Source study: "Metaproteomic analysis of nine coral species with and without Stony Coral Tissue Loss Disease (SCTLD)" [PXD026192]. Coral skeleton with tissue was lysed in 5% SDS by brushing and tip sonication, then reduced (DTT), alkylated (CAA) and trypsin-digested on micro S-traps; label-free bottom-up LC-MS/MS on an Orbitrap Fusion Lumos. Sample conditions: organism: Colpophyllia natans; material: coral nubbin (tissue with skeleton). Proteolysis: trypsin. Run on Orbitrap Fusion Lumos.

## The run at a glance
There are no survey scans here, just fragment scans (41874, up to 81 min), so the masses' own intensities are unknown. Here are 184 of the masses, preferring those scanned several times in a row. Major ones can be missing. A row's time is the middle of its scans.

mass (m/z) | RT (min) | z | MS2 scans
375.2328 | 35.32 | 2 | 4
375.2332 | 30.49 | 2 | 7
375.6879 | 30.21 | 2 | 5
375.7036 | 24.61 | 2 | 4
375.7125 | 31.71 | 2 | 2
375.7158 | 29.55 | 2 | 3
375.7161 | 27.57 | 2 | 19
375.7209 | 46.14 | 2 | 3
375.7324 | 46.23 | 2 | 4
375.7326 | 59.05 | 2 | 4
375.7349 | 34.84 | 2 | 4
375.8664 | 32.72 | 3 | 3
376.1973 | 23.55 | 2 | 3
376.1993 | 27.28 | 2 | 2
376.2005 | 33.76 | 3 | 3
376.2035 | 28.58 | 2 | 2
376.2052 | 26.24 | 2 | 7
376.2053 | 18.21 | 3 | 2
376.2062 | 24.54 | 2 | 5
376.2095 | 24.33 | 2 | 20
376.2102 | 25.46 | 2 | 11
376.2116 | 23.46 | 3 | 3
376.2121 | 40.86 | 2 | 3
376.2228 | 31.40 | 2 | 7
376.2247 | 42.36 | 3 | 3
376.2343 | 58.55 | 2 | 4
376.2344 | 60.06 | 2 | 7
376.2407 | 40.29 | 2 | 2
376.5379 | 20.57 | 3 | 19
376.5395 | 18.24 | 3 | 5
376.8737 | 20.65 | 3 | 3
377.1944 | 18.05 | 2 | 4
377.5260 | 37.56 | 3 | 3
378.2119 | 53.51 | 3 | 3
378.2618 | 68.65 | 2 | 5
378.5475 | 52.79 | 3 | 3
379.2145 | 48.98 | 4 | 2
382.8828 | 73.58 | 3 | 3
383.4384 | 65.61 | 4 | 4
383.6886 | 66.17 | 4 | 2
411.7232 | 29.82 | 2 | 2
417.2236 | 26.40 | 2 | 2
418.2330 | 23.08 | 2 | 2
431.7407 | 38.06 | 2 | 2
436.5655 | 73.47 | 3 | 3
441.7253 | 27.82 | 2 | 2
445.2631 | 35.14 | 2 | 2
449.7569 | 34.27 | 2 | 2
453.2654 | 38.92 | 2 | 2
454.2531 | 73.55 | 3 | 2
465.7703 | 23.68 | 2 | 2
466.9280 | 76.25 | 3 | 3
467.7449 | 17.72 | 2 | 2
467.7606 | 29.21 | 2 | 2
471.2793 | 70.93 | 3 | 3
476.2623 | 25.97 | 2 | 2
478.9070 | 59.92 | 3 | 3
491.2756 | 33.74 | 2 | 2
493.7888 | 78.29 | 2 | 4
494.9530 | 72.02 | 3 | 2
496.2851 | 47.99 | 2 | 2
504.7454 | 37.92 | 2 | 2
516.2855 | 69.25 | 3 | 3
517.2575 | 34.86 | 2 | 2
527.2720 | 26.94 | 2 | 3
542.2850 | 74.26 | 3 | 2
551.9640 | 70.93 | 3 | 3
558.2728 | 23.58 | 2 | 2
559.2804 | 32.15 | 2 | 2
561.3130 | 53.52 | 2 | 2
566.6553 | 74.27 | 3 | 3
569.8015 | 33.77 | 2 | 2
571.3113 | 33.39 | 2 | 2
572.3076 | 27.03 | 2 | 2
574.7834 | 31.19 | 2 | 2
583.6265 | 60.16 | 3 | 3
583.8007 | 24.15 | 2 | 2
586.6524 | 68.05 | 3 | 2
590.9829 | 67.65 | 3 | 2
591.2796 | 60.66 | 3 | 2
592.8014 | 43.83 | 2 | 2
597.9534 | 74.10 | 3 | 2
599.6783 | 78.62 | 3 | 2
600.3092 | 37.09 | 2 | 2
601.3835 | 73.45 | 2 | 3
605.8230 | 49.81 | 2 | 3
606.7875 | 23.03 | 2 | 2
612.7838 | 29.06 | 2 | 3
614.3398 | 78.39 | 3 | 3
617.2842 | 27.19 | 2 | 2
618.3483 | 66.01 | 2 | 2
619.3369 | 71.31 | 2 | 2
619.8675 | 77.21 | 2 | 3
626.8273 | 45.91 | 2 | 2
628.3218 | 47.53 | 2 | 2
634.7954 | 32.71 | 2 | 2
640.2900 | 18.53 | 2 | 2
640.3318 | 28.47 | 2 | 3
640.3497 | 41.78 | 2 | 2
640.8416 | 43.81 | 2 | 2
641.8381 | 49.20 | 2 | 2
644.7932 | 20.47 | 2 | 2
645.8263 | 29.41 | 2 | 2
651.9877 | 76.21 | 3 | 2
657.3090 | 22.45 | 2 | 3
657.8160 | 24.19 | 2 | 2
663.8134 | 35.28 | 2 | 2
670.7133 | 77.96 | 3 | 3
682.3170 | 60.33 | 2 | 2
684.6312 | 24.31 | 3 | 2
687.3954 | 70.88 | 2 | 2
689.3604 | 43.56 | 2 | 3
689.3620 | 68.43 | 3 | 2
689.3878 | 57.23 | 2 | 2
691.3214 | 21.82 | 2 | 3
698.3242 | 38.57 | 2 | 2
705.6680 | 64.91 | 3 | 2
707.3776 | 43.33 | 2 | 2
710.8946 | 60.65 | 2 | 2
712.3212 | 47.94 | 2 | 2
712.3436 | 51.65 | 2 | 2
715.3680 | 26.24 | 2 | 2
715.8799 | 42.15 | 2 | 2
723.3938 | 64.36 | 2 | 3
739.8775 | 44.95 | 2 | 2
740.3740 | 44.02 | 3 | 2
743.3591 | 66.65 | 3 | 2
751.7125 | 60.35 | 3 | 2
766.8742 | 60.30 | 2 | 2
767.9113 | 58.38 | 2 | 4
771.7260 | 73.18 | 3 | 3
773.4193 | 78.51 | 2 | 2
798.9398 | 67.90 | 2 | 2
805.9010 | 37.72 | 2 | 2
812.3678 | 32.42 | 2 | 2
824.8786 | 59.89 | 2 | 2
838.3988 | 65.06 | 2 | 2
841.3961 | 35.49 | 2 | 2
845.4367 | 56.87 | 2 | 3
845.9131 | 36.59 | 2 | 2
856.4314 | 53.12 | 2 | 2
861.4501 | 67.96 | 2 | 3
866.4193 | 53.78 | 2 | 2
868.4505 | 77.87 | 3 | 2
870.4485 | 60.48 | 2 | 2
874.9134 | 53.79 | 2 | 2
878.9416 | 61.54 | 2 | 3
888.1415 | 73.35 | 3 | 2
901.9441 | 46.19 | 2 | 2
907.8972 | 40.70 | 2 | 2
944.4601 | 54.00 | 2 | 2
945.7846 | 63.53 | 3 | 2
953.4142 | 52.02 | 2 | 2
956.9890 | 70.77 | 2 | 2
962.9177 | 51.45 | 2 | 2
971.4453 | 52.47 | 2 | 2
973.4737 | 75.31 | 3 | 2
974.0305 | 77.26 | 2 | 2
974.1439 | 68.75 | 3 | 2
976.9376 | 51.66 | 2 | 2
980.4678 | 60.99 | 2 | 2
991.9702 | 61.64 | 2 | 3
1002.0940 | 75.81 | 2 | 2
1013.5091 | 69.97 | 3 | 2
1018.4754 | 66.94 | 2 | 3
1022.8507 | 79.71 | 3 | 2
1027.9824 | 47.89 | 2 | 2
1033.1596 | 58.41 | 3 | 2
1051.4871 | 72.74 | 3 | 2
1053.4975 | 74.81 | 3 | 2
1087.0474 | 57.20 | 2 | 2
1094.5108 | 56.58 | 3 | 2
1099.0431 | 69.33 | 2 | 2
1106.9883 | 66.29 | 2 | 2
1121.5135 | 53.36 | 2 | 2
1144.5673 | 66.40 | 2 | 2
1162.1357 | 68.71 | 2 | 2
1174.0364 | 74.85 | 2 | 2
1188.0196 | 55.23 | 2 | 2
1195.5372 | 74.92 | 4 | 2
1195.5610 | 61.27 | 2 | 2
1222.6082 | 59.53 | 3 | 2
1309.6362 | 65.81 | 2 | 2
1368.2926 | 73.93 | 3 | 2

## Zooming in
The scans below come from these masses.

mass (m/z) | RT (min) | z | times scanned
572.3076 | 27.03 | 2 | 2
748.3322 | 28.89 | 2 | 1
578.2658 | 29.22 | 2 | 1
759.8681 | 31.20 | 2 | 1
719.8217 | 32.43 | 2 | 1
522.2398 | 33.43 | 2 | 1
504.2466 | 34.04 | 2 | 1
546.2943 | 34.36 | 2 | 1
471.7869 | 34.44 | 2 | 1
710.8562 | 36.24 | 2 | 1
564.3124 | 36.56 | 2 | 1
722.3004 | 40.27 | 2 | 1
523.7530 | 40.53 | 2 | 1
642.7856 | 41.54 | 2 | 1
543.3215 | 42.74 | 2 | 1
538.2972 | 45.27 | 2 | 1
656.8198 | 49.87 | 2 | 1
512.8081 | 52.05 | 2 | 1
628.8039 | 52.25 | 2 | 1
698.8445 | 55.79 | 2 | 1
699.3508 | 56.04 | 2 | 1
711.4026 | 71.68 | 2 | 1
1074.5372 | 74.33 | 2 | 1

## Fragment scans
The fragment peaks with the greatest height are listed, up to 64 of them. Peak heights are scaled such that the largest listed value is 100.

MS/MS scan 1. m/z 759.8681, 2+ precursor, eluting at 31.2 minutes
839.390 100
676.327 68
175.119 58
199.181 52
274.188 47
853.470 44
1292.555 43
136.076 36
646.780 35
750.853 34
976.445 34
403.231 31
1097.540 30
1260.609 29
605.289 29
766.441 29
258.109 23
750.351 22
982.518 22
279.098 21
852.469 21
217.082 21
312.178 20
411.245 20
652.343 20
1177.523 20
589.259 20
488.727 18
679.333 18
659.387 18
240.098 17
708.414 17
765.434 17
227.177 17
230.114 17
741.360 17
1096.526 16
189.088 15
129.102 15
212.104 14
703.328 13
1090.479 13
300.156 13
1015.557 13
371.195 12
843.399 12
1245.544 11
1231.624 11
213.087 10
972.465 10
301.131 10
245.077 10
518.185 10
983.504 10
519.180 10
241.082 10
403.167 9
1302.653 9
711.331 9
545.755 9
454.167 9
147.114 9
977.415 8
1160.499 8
Fragment matches: no ion series assigned
Call: no reliable match

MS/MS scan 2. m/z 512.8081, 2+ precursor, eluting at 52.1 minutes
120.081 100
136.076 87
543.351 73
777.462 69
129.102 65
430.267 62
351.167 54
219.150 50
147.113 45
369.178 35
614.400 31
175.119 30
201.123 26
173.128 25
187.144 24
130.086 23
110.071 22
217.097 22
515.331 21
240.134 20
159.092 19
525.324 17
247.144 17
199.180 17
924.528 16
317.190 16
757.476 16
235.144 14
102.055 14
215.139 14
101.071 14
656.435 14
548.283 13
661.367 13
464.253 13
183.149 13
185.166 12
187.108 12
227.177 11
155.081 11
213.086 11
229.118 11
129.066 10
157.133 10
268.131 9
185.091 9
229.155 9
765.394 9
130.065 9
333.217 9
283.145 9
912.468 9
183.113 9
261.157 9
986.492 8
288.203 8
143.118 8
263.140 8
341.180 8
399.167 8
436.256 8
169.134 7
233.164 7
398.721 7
Fragment matches:
Imm-Q: 101.071
y1-H2O: 129.102
y1-NH3: 130.086
y1: 147.113
y2-NH3: 229.155
a3: 240.134
b3: 268.131
y3: 333.217
a4: 341.180
b4-H2O: 351.167
b4: 369.178
y4: 430.267
b5-H2O: 464.253
y5: 543.351
y6: 656.435
y7: 757.476
Call: [Gln->pyro-Glu]-QGVTILPSVK [very strong, 99%]

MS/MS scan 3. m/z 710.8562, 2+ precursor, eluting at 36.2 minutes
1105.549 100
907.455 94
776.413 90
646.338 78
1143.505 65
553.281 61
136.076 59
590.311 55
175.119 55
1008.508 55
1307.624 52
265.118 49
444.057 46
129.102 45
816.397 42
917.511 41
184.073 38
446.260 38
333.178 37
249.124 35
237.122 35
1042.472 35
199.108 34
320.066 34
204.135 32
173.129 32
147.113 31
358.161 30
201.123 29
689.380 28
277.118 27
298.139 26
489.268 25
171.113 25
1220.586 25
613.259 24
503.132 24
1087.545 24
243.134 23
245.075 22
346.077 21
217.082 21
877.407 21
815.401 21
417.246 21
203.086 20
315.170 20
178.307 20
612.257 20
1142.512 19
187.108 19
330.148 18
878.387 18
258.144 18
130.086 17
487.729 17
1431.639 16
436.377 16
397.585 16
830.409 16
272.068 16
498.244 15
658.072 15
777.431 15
Fragment matches:
y1-H2O: 129.102
y1-NH3: 130.086
y1: 147.113
a2: 173.129
b2: 201.123
y2-H2O: 258.144
b3-H2O: 298.139
internal PTM: 330.148
y4: 489.268
y10(2+): 553.281
y5: 590.311
y6: 689.380
y7: 776.413
y8: 907.455
y9: 1008.508
y10-H2O: 1087.545
y10: 1105.549
y11: 1220.586
y12: 1307.624
Call: ISDPTMSVTNVEK [very strong, 99%]

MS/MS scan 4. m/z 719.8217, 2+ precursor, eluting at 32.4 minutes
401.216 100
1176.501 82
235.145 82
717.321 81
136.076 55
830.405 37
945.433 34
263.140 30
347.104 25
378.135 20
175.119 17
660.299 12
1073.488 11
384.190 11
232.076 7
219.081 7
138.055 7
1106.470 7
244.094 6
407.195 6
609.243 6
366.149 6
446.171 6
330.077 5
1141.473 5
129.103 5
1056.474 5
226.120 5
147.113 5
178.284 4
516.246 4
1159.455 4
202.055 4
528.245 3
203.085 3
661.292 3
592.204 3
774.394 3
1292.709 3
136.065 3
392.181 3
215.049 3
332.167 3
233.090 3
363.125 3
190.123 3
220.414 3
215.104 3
Fragment matches:
Imm-Y: 136.076
y1: 175.119
internal VC: 203.085
internal CQ: 232.076
a2: 235.145
internal QD: 244.094
b2: 263.140
internal CQD: 347.104
b3: 366.149
y3-NH3: 384.190
y3: 401.216
y8-NH3(2+): 407.195
internal VCQD: 446.171
y4: 516.246
y10-H2O(2+): 528.245
b5-NH3: 592.204
b5: 609.243
y6: 660.299
y7: 717.321
y8: 830.405
y9: 945.433
y10-NH3: 1056.474
y10: 1073.488
y11: 1176.501
Call: YVCQDIGGSDPER [very strong, 99%]

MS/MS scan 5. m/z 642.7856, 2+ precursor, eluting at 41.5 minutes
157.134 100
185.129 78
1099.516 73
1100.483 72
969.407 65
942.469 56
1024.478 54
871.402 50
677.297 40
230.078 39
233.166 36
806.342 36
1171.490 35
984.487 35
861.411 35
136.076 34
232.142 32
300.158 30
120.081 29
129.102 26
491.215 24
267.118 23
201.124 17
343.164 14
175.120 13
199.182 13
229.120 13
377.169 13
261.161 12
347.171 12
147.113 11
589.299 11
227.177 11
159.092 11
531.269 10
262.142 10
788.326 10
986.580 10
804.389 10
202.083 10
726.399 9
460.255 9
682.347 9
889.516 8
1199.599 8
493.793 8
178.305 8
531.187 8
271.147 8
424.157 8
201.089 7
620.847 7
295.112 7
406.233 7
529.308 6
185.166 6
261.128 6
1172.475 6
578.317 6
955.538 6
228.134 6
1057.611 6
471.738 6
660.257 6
Fragment matches:
y1-H2O: 129.102
Imm-Y: 136.076
y1: 147.113
a2: 157.134
Imm-W: 159.092
b2: 185.129
y2: 262.142
y3: 377.169
internal MYE: 424.157
y4: 491.215
internal WNDD: 531.187
y5: 677.297
y6-H2O: 788.326
y6: 806.342
y7: 969.407
y9: 1171.490
Call: LAMYEWNDDK [moderate, 70%] or IAMYEWNDDK [very weak, 25%]
These differ only by I and L, which have the same mass.
Likely interfering peptide: NDIPYFETSAK (2+, m/z 642.81): b2 230.078, b3 343.164, y4 406.233, y6 682.347, y8 942.469

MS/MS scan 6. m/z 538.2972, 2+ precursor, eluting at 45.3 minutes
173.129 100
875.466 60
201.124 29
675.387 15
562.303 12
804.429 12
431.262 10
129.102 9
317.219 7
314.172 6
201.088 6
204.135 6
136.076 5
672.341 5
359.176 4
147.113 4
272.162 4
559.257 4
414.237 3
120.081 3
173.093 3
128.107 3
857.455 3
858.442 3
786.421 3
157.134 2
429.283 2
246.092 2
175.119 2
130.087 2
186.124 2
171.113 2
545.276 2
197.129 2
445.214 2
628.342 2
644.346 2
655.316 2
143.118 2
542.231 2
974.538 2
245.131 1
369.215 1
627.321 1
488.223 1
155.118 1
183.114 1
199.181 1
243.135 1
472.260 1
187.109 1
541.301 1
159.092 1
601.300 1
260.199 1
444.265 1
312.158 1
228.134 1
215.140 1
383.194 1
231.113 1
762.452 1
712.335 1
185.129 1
Fragment matches:
y1-H2O: 129.102
y1-NH3: 130.087
internal VA-CO: 143.118
y1: 147.113
internal VA: 171.113
internal AE-CO: 173.093
a2: 173.129
b2-H2O: 183.114
y2-H2O: 186.124
y2-NH3: 187.109
internal AE: 201.088
b2: 201.124
y2: 204.135
internal EL-CO: 215.140
internal NI: 228.134
internal EL: 243.135
internal LM: 245.131
internal MN: 246.092
b3: 272.162
internal AEL: 314.172
y3: 317.219
internal LMN: 359.176
b4-H2O: 383.194
y4-NH3: 414.237
y4: 431.262
internal AELM: 445.214
internal LMNI: 472.260
y5-NH3: 545.276
y5: 562.303
b6-H2O: 627.321
y6: 675.387
y7-H2O: 786.421
y7: 804.429
y8-H2O: 857.455
y8-NH3: 858.442
y8: 875.466
y9: 974.538
Call: TVAELMNIGK [very strong, 99%]

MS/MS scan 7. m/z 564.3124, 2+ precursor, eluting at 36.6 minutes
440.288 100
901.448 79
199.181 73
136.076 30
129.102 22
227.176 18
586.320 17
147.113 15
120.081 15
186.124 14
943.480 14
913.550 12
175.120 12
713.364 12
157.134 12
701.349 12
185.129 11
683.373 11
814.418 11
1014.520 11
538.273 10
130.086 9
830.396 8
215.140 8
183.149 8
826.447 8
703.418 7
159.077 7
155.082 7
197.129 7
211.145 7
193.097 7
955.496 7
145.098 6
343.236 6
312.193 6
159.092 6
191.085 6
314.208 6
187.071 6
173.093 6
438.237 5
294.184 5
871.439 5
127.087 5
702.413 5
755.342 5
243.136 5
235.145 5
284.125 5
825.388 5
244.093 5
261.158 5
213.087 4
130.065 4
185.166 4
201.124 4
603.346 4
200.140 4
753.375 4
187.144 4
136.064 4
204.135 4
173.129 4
Fragment matches:
y1-H2O: 129.102
y1-NH3: 130.086
y1: 147.113
internal IS-CO: 173.129
internal PV: 197.129
a2: 199.181
internal IS: 201.124
internal DP: 213.087
b2: 227.176
internal QD: 244.093
internal PPV: 294.184
b3: 314.208
y3: 343.236
y4: 440.288
y6: 683.373
y7: 814.418
y8: 901.448
Call: LISMQDPPVK [very strong, 99%]

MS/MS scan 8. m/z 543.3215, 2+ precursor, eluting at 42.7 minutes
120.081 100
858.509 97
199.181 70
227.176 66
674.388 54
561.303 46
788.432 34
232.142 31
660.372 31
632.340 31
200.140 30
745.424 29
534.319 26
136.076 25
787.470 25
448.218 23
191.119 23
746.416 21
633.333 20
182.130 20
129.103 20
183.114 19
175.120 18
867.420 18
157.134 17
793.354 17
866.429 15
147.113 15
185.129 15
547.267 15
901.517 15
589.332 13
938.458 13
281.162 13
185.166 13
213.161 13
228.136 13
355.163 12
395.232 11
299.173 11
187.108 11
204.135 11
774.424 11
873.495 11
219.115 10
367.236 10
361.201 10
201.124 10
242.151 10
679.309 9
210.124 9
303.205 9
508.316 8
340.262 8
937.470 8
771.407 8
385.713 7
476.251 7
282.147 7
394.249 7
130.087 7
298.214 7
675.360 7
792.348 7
Fragment matches:
y1: 175.120
a2: 200.140
b2-H2O: 210.124
b2: 228.136
y2: 232.142
b3-H2O: 281.162
b3-NH3: 282.147
internal AIL: 298.214
b3: 299.173
internal ILL: 340.262
b4-H2O: 394.249
b4-NH3: 395.232
y4: 448.218
b5-NH3: 508.316
prec-H2O(2+): 534.319
y5: 561.303
y6: 674.388
y7: 787.470
y8: 858.509
Call: QVAILLTDGR [very strong, 99%]

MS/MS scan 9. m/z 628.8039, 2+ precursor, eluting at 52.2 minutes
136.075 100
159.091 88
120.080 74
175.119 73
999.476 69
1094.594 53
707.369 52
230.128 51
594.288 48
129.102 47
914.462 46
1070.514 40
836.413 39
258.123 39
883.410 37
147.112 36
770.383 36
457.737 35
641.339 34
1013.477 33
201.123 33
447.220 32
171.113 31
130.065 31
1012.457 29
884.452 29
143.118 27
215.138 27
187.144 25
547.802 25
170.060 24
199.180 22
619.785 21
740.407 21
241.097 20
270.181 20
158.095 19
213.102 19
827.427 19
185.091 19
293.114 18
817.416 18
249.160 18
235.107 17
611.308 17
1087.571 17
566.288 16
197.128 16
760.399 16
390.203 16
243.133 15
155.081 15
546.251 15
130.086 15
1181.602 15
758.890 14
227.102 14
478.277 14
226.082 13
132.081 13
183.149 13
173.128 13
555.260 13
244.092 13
Fragment matches:
Imm-F: 120.080
y1-H2O: 129.102
y1-NH3: 130.086
Imm-Y: 136.075
y1: 147.112
Imm-W: 159.091
a2: 230.128
b2: 258.123
internal ELF: 390.203
y4: 447.220
y5: 594.288
y6: 707.369
y7: 836.413
y8: 999.476
y9: 1070.514
Call: WAYELFGNEK [very strong, 99%]

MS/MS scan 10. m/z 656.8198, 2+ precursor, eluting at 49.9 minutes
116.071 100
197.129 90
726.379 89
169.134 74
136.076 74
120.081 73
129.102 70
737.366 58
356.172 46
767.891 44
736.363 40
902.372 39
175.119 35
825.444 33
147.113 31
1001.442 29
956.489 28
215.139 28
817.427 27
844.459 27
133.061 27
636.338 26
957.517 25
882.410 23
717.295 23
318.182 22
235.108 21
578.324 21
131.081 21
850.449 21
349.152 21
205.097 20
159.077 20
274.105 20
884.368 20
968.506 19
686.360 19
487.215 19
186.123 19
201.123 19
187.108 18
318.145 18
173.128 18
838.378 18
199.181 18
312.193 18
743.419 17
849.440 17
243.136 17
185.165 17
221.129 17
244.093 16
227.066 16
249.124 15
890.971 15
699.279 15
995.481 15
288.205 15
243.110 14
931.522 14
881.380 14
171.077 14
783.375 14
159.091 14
Fragment matches:
y1: 116.071
Imm-F: 120.081
Imm-Y: 136.076
y2-H2O: 197.129
y2: 215.139
a2: 221.129
b2: 249.124
y3: 312.193
b6-H2O: 699.279
b6: 717.295
b8-CH4SO: 838.378
b8-H2O: 884.368
b8: 902.372
b9: 1001.442
Call: TFYM[Oxidation]SAGQVPVP [very strong, 99%]

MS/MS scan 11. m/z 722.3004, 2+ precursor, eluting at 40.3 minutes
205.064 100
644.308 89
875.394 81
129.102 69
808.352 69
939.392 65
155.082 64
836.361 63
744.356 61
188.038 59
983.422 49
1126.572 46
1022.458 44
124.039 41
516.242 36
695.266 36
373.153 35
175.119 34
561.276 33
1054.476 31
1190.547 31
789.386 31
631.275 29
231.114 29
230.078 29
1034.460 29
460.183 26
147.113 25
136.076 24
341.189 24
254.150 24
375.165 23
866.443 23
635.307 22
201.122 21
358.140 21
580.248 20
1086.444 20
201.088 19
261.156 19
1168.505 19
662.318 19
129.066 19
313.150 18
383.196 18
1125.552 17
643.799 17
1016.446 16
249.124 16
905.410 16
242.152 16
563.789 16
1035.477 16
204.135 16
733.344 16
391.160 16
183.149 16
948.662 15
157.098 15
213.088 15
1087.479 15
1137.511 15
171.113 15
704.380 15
Fragment matches:
b2: 129.066
y1: 175.119
b4: 358.140
y4-CH4SO: 516.242
y5: 695.266
y6-CH4SO: 744.356
y6: 808.352
y7-CH4SO: 875.394
y7: 939.392
y8-CH4SO: 1022.458
Call: GANDFMLDEM[Oxidation]ER [strong, 90%]

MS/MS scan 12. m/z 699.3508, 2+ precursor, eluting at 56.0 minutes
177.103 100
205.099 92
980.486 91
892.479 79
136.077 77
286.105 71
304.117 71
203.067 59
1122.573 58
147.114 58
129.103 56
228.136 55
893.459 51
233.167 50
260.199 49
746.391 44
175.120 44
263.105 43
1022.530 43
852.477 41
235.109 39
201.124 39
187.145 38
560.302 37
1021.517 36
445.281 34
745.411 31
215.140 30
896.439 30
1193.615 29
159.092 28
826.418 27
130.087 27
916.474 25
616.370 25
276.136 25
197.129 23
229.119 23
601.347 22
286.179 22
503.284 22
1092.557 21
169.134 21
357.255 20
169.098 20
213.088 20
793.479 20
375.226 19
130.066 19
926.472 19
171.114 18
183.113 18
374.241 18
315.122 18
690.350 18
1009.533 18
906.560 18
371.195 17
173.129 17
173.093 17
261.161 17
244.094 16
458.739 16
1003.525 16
Fragment matches:
y1-H2O: 129.103
y1-NH3: 130.087
y1: 147.114
Imm-W: 159.092
b2: 203.067
y2: 260.199
b3-H2O: 286.105
b3: 304.117
y3: 374.241
y4: 445.281
y5: 560.302
y6: 746.391
y7: 893.459
y8: 980.486
Call: SDTLSFWDANIK as its M+1 isotope [strong, 90%]

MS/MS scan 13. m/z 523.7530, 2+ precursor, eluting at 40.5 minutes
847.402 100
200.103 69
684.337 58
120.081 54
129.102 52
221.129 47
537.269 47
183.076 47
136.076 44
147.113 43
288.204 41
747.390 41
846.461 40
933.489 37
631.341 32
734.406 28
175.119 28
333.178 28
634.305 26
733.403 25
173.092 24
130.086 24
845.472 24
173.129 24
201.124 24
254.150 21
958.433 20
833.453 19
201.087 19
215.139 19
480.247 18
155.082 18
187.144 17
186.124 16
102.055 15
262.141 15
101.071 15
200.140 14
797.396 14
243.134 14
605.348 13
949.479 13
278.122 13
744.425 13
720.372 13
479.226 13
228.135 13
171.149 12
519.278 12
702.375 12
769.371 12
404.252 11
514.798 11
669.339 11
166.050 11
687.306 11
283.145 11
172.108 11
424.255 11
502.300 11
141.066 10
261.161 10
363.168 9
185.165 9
Fragment matches:
Imm-Q: 101.071
Imm-E: 102.055
Imm-F: 120.081
y1-H2O: 129.102
y1-NH3: 130.086
Imm-Y: 136.076
y1: 147.113
a2: 172.108
b2-NH3: 183.076
b2: 200.103
y3: 333.178
b3: 363.168
y8-H2O(2+): 479.226
y4: 480.247
y5: 537.269
y6: 684.337
y7: 847.402
y8-NH3: 958.433
Call: AQYFGFGEK [very strong, 99%]

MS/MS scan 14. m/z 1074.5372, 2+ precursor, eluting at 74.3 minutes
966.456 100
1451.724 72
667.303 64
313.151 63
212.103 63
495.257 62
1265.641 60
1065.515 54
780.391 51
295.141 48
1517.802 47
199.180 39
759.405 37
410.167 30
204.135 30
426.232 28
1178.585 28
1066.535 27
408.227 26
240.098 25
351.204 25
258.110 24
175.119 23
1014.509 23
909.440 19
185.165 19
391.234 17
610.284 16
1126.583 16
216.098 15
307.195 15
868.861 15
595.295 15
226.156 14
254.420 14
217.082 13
Fragment matches:
y2: 204.135
internal PN: 212.103
internal NT: 216.098
internal PNT-H2O: 295.141
internal PNT: 313.151
y3: 351.204
internal PNTI: 426.232
y5: 495.257
y6: 610.284
y7: 667.303
y8: 780.391
y9: 909.440
y10: 966.456
y11: 1065.515
y13: 1265.641
y14: 1451.724
Call: GVDPNTIWSLVGELGDGSFGK [very strong, 99%]

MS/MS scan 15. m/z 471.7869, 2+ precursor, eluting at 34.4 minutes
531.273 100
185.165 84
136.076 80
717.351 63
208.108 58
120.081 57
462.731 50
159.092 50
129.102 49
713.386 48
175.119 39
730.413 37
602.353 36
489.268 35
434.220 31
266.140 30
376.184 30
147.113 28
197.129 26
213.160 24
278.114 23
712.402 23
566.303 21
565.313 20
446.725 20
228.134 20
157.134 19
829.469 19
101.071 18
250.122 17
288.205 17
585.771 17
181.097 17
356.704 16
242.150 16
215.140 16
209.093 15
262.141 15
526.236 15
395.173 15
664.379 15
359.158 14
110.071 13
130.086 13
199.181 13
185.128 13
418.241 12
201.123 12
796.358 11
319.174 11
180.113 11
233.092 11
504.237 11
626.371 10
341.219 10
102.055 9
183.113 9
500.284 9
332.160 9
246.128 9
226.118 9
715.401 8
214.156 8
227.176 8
Fragment matches:
Imm-Q: 101.071
y1-H2O: 129.102
y1-NH3: 130.086
y1: 147.113
a2: 185.165
b2: 213.160
y2: 262.141
b3: 341.219
y6-H2O(2+): 356.704
y3-NH3: 359.158
y3: 376.184
y4: 489.268
y5: 602.353
y6-H2O: 712.402
y6-NH3: 713.386
y6: 730.413
Call: IVQLLNDK [very strong, 99%]

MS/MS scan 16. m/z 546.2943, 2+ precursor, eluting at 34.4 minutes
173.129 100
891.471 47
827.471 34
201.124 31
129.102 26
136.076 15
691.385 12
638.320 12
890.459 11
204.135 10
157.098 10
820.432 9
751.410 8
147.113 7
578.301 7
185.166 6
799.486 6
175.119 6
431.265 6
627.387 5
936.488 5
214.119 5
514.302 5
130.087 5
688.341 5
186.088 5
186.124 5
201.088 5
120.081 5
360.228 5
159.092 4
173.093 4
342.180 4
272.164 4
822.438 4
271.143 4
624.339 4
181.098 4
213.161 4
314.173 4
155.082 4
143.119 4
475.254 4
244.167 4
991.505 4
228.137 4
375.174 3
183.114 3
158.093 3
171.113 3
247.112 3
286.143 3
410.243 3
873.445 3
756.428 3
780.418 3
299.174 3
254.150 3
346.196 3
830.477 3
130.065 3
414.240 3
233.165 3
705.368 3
Compared with scan 6, this peptide measures about 15.99 Da heavier. Shared peaks include that scan's b2, b3, y1, y2 and y4. Moved by the same mass: scan 6's y5 to 578.301, y6 to 691.385, y7 to 820.432, y8 to 891.471.
Fragment matches:
y1-H2O: 129.102
y1-NH3: 130.087
internal VA-CO: 143.119
y1: 147.113
internal VA: 171.113
internal AE-CO: 173.093
a2: 173.129
b2-H2O: 183.114
y2-H2O: 186.124
internal AE: 201.088
b2: 201.124
y2: 204.135
internal NI: 228.137
a3: 244.167
b3-H2O: 254.150
b3: 272.164
internal AEL: 314.173
y6(2+): 346.196
internal LM[Oxidation]N: 375.174
y4-NH3: 414.240
y4: 431.265
y5-CH4SO: 514.302
y5: 578.301
y6-CH4SO: 627.387
y6: 691.385
y7-CH4SO: 756.428
y7: 820.432
y8-CH4SO: 827.471
y8-H2O: 873.445
y8: 891.471
Call: TVAELM[Oxidation]NIGK [very strong, 99%]

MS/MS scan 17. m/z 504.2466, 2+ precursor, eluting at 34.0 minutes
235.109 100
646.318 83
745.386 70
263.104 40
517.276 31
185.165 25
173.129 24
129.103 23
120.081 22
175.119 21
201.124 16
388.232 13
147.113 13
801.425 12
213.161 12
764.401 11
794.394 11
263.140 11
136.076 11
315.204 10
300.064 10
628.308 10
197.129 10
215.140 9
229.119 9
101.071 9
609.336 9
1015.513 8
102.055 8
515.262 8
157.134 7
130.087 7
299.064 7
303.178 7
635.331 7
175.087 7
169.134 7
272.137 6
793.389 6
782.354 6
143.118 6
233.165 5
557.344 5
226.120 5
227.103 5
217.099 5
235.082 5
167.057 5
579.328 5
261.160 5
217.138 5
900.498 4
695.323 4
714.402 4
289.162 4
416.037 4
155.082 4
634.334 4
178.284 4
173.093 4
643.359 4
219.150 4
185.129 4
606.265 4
Fragment matches:
Imm-E: 102.055
Imm-F: 120.081
y1: 175.119
internal VE-CO: 201.124
internal VE: 229.119
a2: 235.109
b2: 263.104
y2-NH3: 272.137
y2: 289.162
y3: 388.232
y4: 517.276
y5-H2O: 628.308
y5: 646.318
y6: 745.386
Call: DFVEEVNR [very strong, 99%]

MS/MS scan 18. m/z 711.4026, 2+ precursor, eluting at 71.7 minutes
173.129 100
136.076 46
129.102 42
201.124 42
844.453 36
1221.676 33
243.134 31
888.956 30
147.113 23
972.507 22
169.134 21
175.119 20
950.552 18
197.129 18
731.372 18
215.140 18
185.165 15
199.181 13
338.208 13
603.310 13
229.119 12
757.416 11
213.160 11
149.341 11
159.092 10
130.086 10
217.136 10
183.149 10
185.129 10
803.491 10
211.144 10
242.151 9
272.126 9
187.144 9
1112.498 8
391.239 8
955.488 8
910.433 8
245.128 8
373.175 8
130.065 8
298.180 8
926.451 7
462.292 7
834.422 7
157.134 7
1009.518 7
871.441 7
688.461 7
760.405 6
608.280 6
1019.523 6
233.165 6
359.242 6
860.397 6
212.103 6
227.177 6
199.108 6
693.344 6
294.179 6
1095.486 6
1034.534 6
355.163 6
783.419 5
Fragment matches:
y1-H2O: 129.102
y1-NH3: 130.086
y1: 147.113
a2: 173.129
b2: 201.124
internal VGD: 272.126
b4-H2O: 355.163
b4: 373.175
y4: 462.292
y6: 688.461
y7: 803.491
y8: 950.552
y11: 1221.676
Call: TVGDVFDLLTTLK [very strong, 99%]

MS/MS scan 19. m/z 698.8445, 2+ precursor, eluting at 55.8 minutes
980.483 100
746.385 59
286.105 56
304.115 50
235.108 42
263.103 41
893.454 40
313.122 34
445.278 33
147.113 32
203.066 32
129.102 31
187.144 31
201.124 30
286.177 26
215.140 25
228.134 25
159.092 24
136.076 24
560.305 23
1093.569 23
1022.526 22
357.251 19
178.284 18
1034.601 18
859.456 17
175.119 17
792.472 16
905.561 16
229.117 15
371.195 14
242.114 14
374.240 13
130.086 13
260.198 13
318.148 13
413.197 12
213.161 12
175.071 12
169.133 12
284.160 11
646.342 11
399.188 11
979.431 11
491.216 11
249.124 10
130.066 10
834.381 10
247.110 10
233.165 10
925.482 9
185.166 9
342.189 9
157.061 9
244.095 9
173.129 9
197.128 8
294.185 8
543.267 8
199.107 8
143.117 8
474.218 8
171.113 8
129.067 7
Fragment matches:
y1-H2O: 129.102
y1-NH3: 130.086
y1: 147.113
Imm-W: 159.092
internal LS-CO: 173.129
a2: 175.071
internal TL-CO: 187.144
internal TL-H2O: 197.128
internal LS: 201.124
b2: 203.066
internal TL: 215.140
internal NI: 228.134
internal SF: 235.108
y2: 260.198
b3-H2O: 286.105
b3: 304.115
y3: 374.240
b4-H2O: 399.188
y4: 445.278
y5: 560.305
y6: 746.385
y7: 893.454
y8: 980.483
y9: 1093.569
Call: SDTLSFWDANIK [very strong, 99%]

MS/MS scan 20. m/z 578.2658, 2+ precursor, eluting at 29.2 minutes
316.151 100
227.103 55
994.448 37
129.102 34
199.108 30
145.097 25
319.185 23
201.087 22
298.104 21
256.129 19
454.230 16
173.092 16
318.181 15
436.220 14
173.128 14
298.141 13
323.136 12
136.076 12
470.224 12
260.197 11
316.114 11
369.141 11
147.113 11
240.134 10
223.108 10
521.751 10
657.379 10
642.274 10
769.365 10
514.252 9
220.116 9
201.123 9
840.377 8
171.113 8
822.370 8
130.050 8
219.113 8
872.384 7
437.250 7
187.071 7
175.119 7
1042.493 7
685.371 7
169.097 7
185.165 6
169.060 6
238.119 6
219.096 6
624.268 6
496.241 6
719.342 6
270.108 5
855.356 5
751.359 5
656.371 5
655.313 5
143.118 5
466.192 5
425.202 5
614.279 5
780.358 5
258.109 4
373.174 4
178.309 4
Fragment matches:
b2-H2O: 169.060
b2: 187.071
y2-H2O: 201.087
y2: 219.096
internal PAS-H2O: 238.119
internal APA: 240.134
internal PAS: 256.129
internal GEA: 258.109
b3-H2O: 298.104
y3-H2O: 298.141
b3: 316.114
y3: 316.151
b4-H2O: 369.141
internal PTPE: 425.202
internal PASPT: 454.230
b5-H2O: 466.192
y5-H2O: 496.241
y5: 514.252
a7: 614.279
b7-H2O: 624.268
b7: 642.274
y8-H2O: 751.359
y8: 769.365
b9-H2O: 822.370
b9: 840.377
Call: EGEAPASPTPEA [very strong, 99%]

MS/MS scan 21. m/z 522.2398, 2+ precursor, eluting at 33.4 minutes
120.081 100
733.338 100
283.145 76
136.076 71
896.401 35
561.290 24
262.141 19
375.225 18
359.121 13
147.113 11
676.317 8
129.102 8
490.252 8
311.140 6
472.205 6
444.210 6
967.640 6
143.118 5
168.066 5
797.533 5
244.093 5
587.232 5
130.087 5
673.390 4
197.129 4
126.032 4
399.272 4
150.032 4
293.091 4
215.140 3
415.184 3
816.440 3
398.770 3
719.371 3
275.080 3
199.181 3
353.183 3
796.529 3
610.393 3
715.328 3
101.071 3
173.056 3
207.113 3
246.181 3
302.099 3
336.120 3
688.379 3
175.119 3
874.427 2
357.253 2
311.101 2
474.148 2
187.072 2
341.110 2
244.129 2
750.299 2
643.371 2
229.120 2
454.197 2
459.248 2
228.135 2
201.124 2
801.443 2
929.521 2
Fragment matches:
Imm-F: 120.081
y1-H2O: 129.102
y1-NH3: 130.087
Imm-Y: 136.076
y1: 147.113
internal GD: 173.056
internal DA: 187.072
internal DL-CO: 201.124
internal DL: 229.120
internal GDA: 244.093
y2-H2O: 244.129
y2: 262.141
a2: 283.145
internal DAD: 302.099
b2: 311.140
internal YGD: 336.120
internal GDAD: 359.121
y3: 375.225
internal DADL: 415.184
y4: 490.252
y5: 561.290
y6: 676.317
y7-H2O: 715.328
y7: 733.338
y8: 896.401
Call: FYGDADLDK [very strong, 99%]

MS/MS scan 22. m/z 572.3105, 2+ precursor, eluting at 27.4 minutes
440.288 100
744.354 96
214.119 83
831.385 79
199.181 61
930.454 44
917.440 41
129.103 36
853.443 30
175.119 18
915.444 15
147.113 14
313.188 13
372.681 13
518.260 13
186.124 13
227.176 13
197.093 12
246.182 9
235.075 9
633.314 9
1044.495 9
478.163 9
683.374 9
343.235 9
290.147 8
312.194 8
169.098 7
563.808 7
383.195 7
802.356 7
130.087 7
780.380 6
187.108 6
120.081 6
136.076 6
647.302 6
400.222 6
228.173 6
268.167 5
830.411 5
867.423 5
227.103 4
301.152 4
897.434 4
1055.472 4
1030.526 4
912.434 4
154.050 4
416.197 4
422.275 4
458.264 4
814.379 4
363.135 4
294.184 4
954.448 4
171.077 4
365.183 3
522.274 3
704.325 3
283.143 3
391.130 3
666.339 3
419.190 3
Compared with scan 7, this peptide measures about 16.00 Da heavier. Recurring here: scan 7's b2, y1, y3, y4 and y6. Moved by the same mass: that scan's y7 to 830.411, y8 to 917.440.
Fragment matches:
y1-H2O: 129.103
y1-NH3: 130.087
y1: 147.113
a2: 199.181
b2: 227.176
y2-H2O: 228.173
y2: 246.182
internal PPV: 294.184
y3: 343.235
internal SM[Oxidation]Q: 363.135
internal M[Oxidation]QD: 391.130
y4-H2O: 422.275
y4: 440.288
internal SM[Oxidation]QD: 478.163
y6: 683.374
b6: 704.325
y7: 830.411
y8-CH4SO: 853.443
y8: 917.440
y9: 1030.526
Call: LISM[Oxidation]QDPPVK [very strong, 99%]

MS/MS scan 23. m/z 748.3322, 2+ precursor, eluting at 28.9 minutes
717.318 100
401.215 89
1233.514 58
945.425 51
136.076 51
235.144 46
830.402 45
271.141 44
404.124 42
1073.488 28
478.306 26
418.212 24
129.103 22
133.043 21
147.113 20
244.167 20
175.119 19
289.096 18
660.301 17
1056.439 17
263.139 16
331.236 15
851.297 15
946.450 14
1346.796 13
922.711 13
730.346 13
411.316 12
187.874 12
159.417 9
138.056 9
Compared with scan 4, this peptide measures about 57.02 Da heavier. Recurring here: that scan's b2, y1, y3, y6, y7, y8, y9 and y10. Moved by the same mass: that scan's y11 to 1233.514.
Fragment matches:
Imm-C(cam): 133.043
Imm-Y: 136.076
y1: 175.119
a2: 235.144
b2: 263.139
internal C[Carbamidomethyl]Q: 289.096
y3: 401.215
internal C[Carbamidomethyl]QD: 404.124
y6: 660.301
y7: 717.318
y8: 830.402
y9: 945.425
y10: 1073.488
y11: 1233.514
Call: YVC[Carbamidomethyl]QDIGGSDPER [very strong, 99%]

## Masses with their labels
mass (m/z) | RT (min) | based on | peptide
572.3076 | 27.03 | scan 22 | LISM[Oxidation]QDPPVK
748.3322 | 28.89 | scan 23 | YVC[Carbamidomethyl]QDIGGSDPER
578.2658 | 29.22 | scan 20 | EGEAPASPTPEA
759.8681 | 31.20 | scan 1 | unknown
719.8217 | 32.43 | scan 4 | YVCQDIGGSDPER
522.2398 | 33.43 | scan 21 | FYGDADLDK
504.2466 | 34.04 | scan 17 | DFVEEVNR
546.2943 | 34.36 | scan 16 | TVAELM[Oxidation]NIGK
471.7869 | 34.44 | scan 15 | IVQLLNDK
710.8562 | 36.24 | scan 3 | ISDPTMSVTNVEK
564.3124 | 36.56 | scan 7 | LISMQDPPVK
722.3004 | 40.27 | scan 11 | GANDFMLDEM[Oxidation]ER
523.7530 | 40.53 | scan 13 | AQYFGFGEK
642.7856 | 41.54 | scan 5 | LAMYEWNDDK (I or L uncertain)
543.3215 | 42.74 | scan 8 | QVAILLTDGR
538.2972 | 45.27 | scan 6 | TVAELMNIGK
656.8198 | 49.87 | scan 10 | TFYM[Oxidation]SAGQVPVP
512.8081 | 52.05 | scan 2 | [Gln->pyro-Glu]-QGVTILPSVK
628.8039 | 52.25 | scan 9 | WAYELFGNEK
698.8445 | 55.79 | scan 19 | SDTLSFWDANIK
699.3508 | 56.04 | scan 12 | SDTLSFWDANIK as its M+1 isotope
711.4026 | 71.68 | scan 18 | TVGDVFDLLTTLK
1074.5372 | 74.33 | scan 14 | GVDPNTIWSLVGELGDGSFGK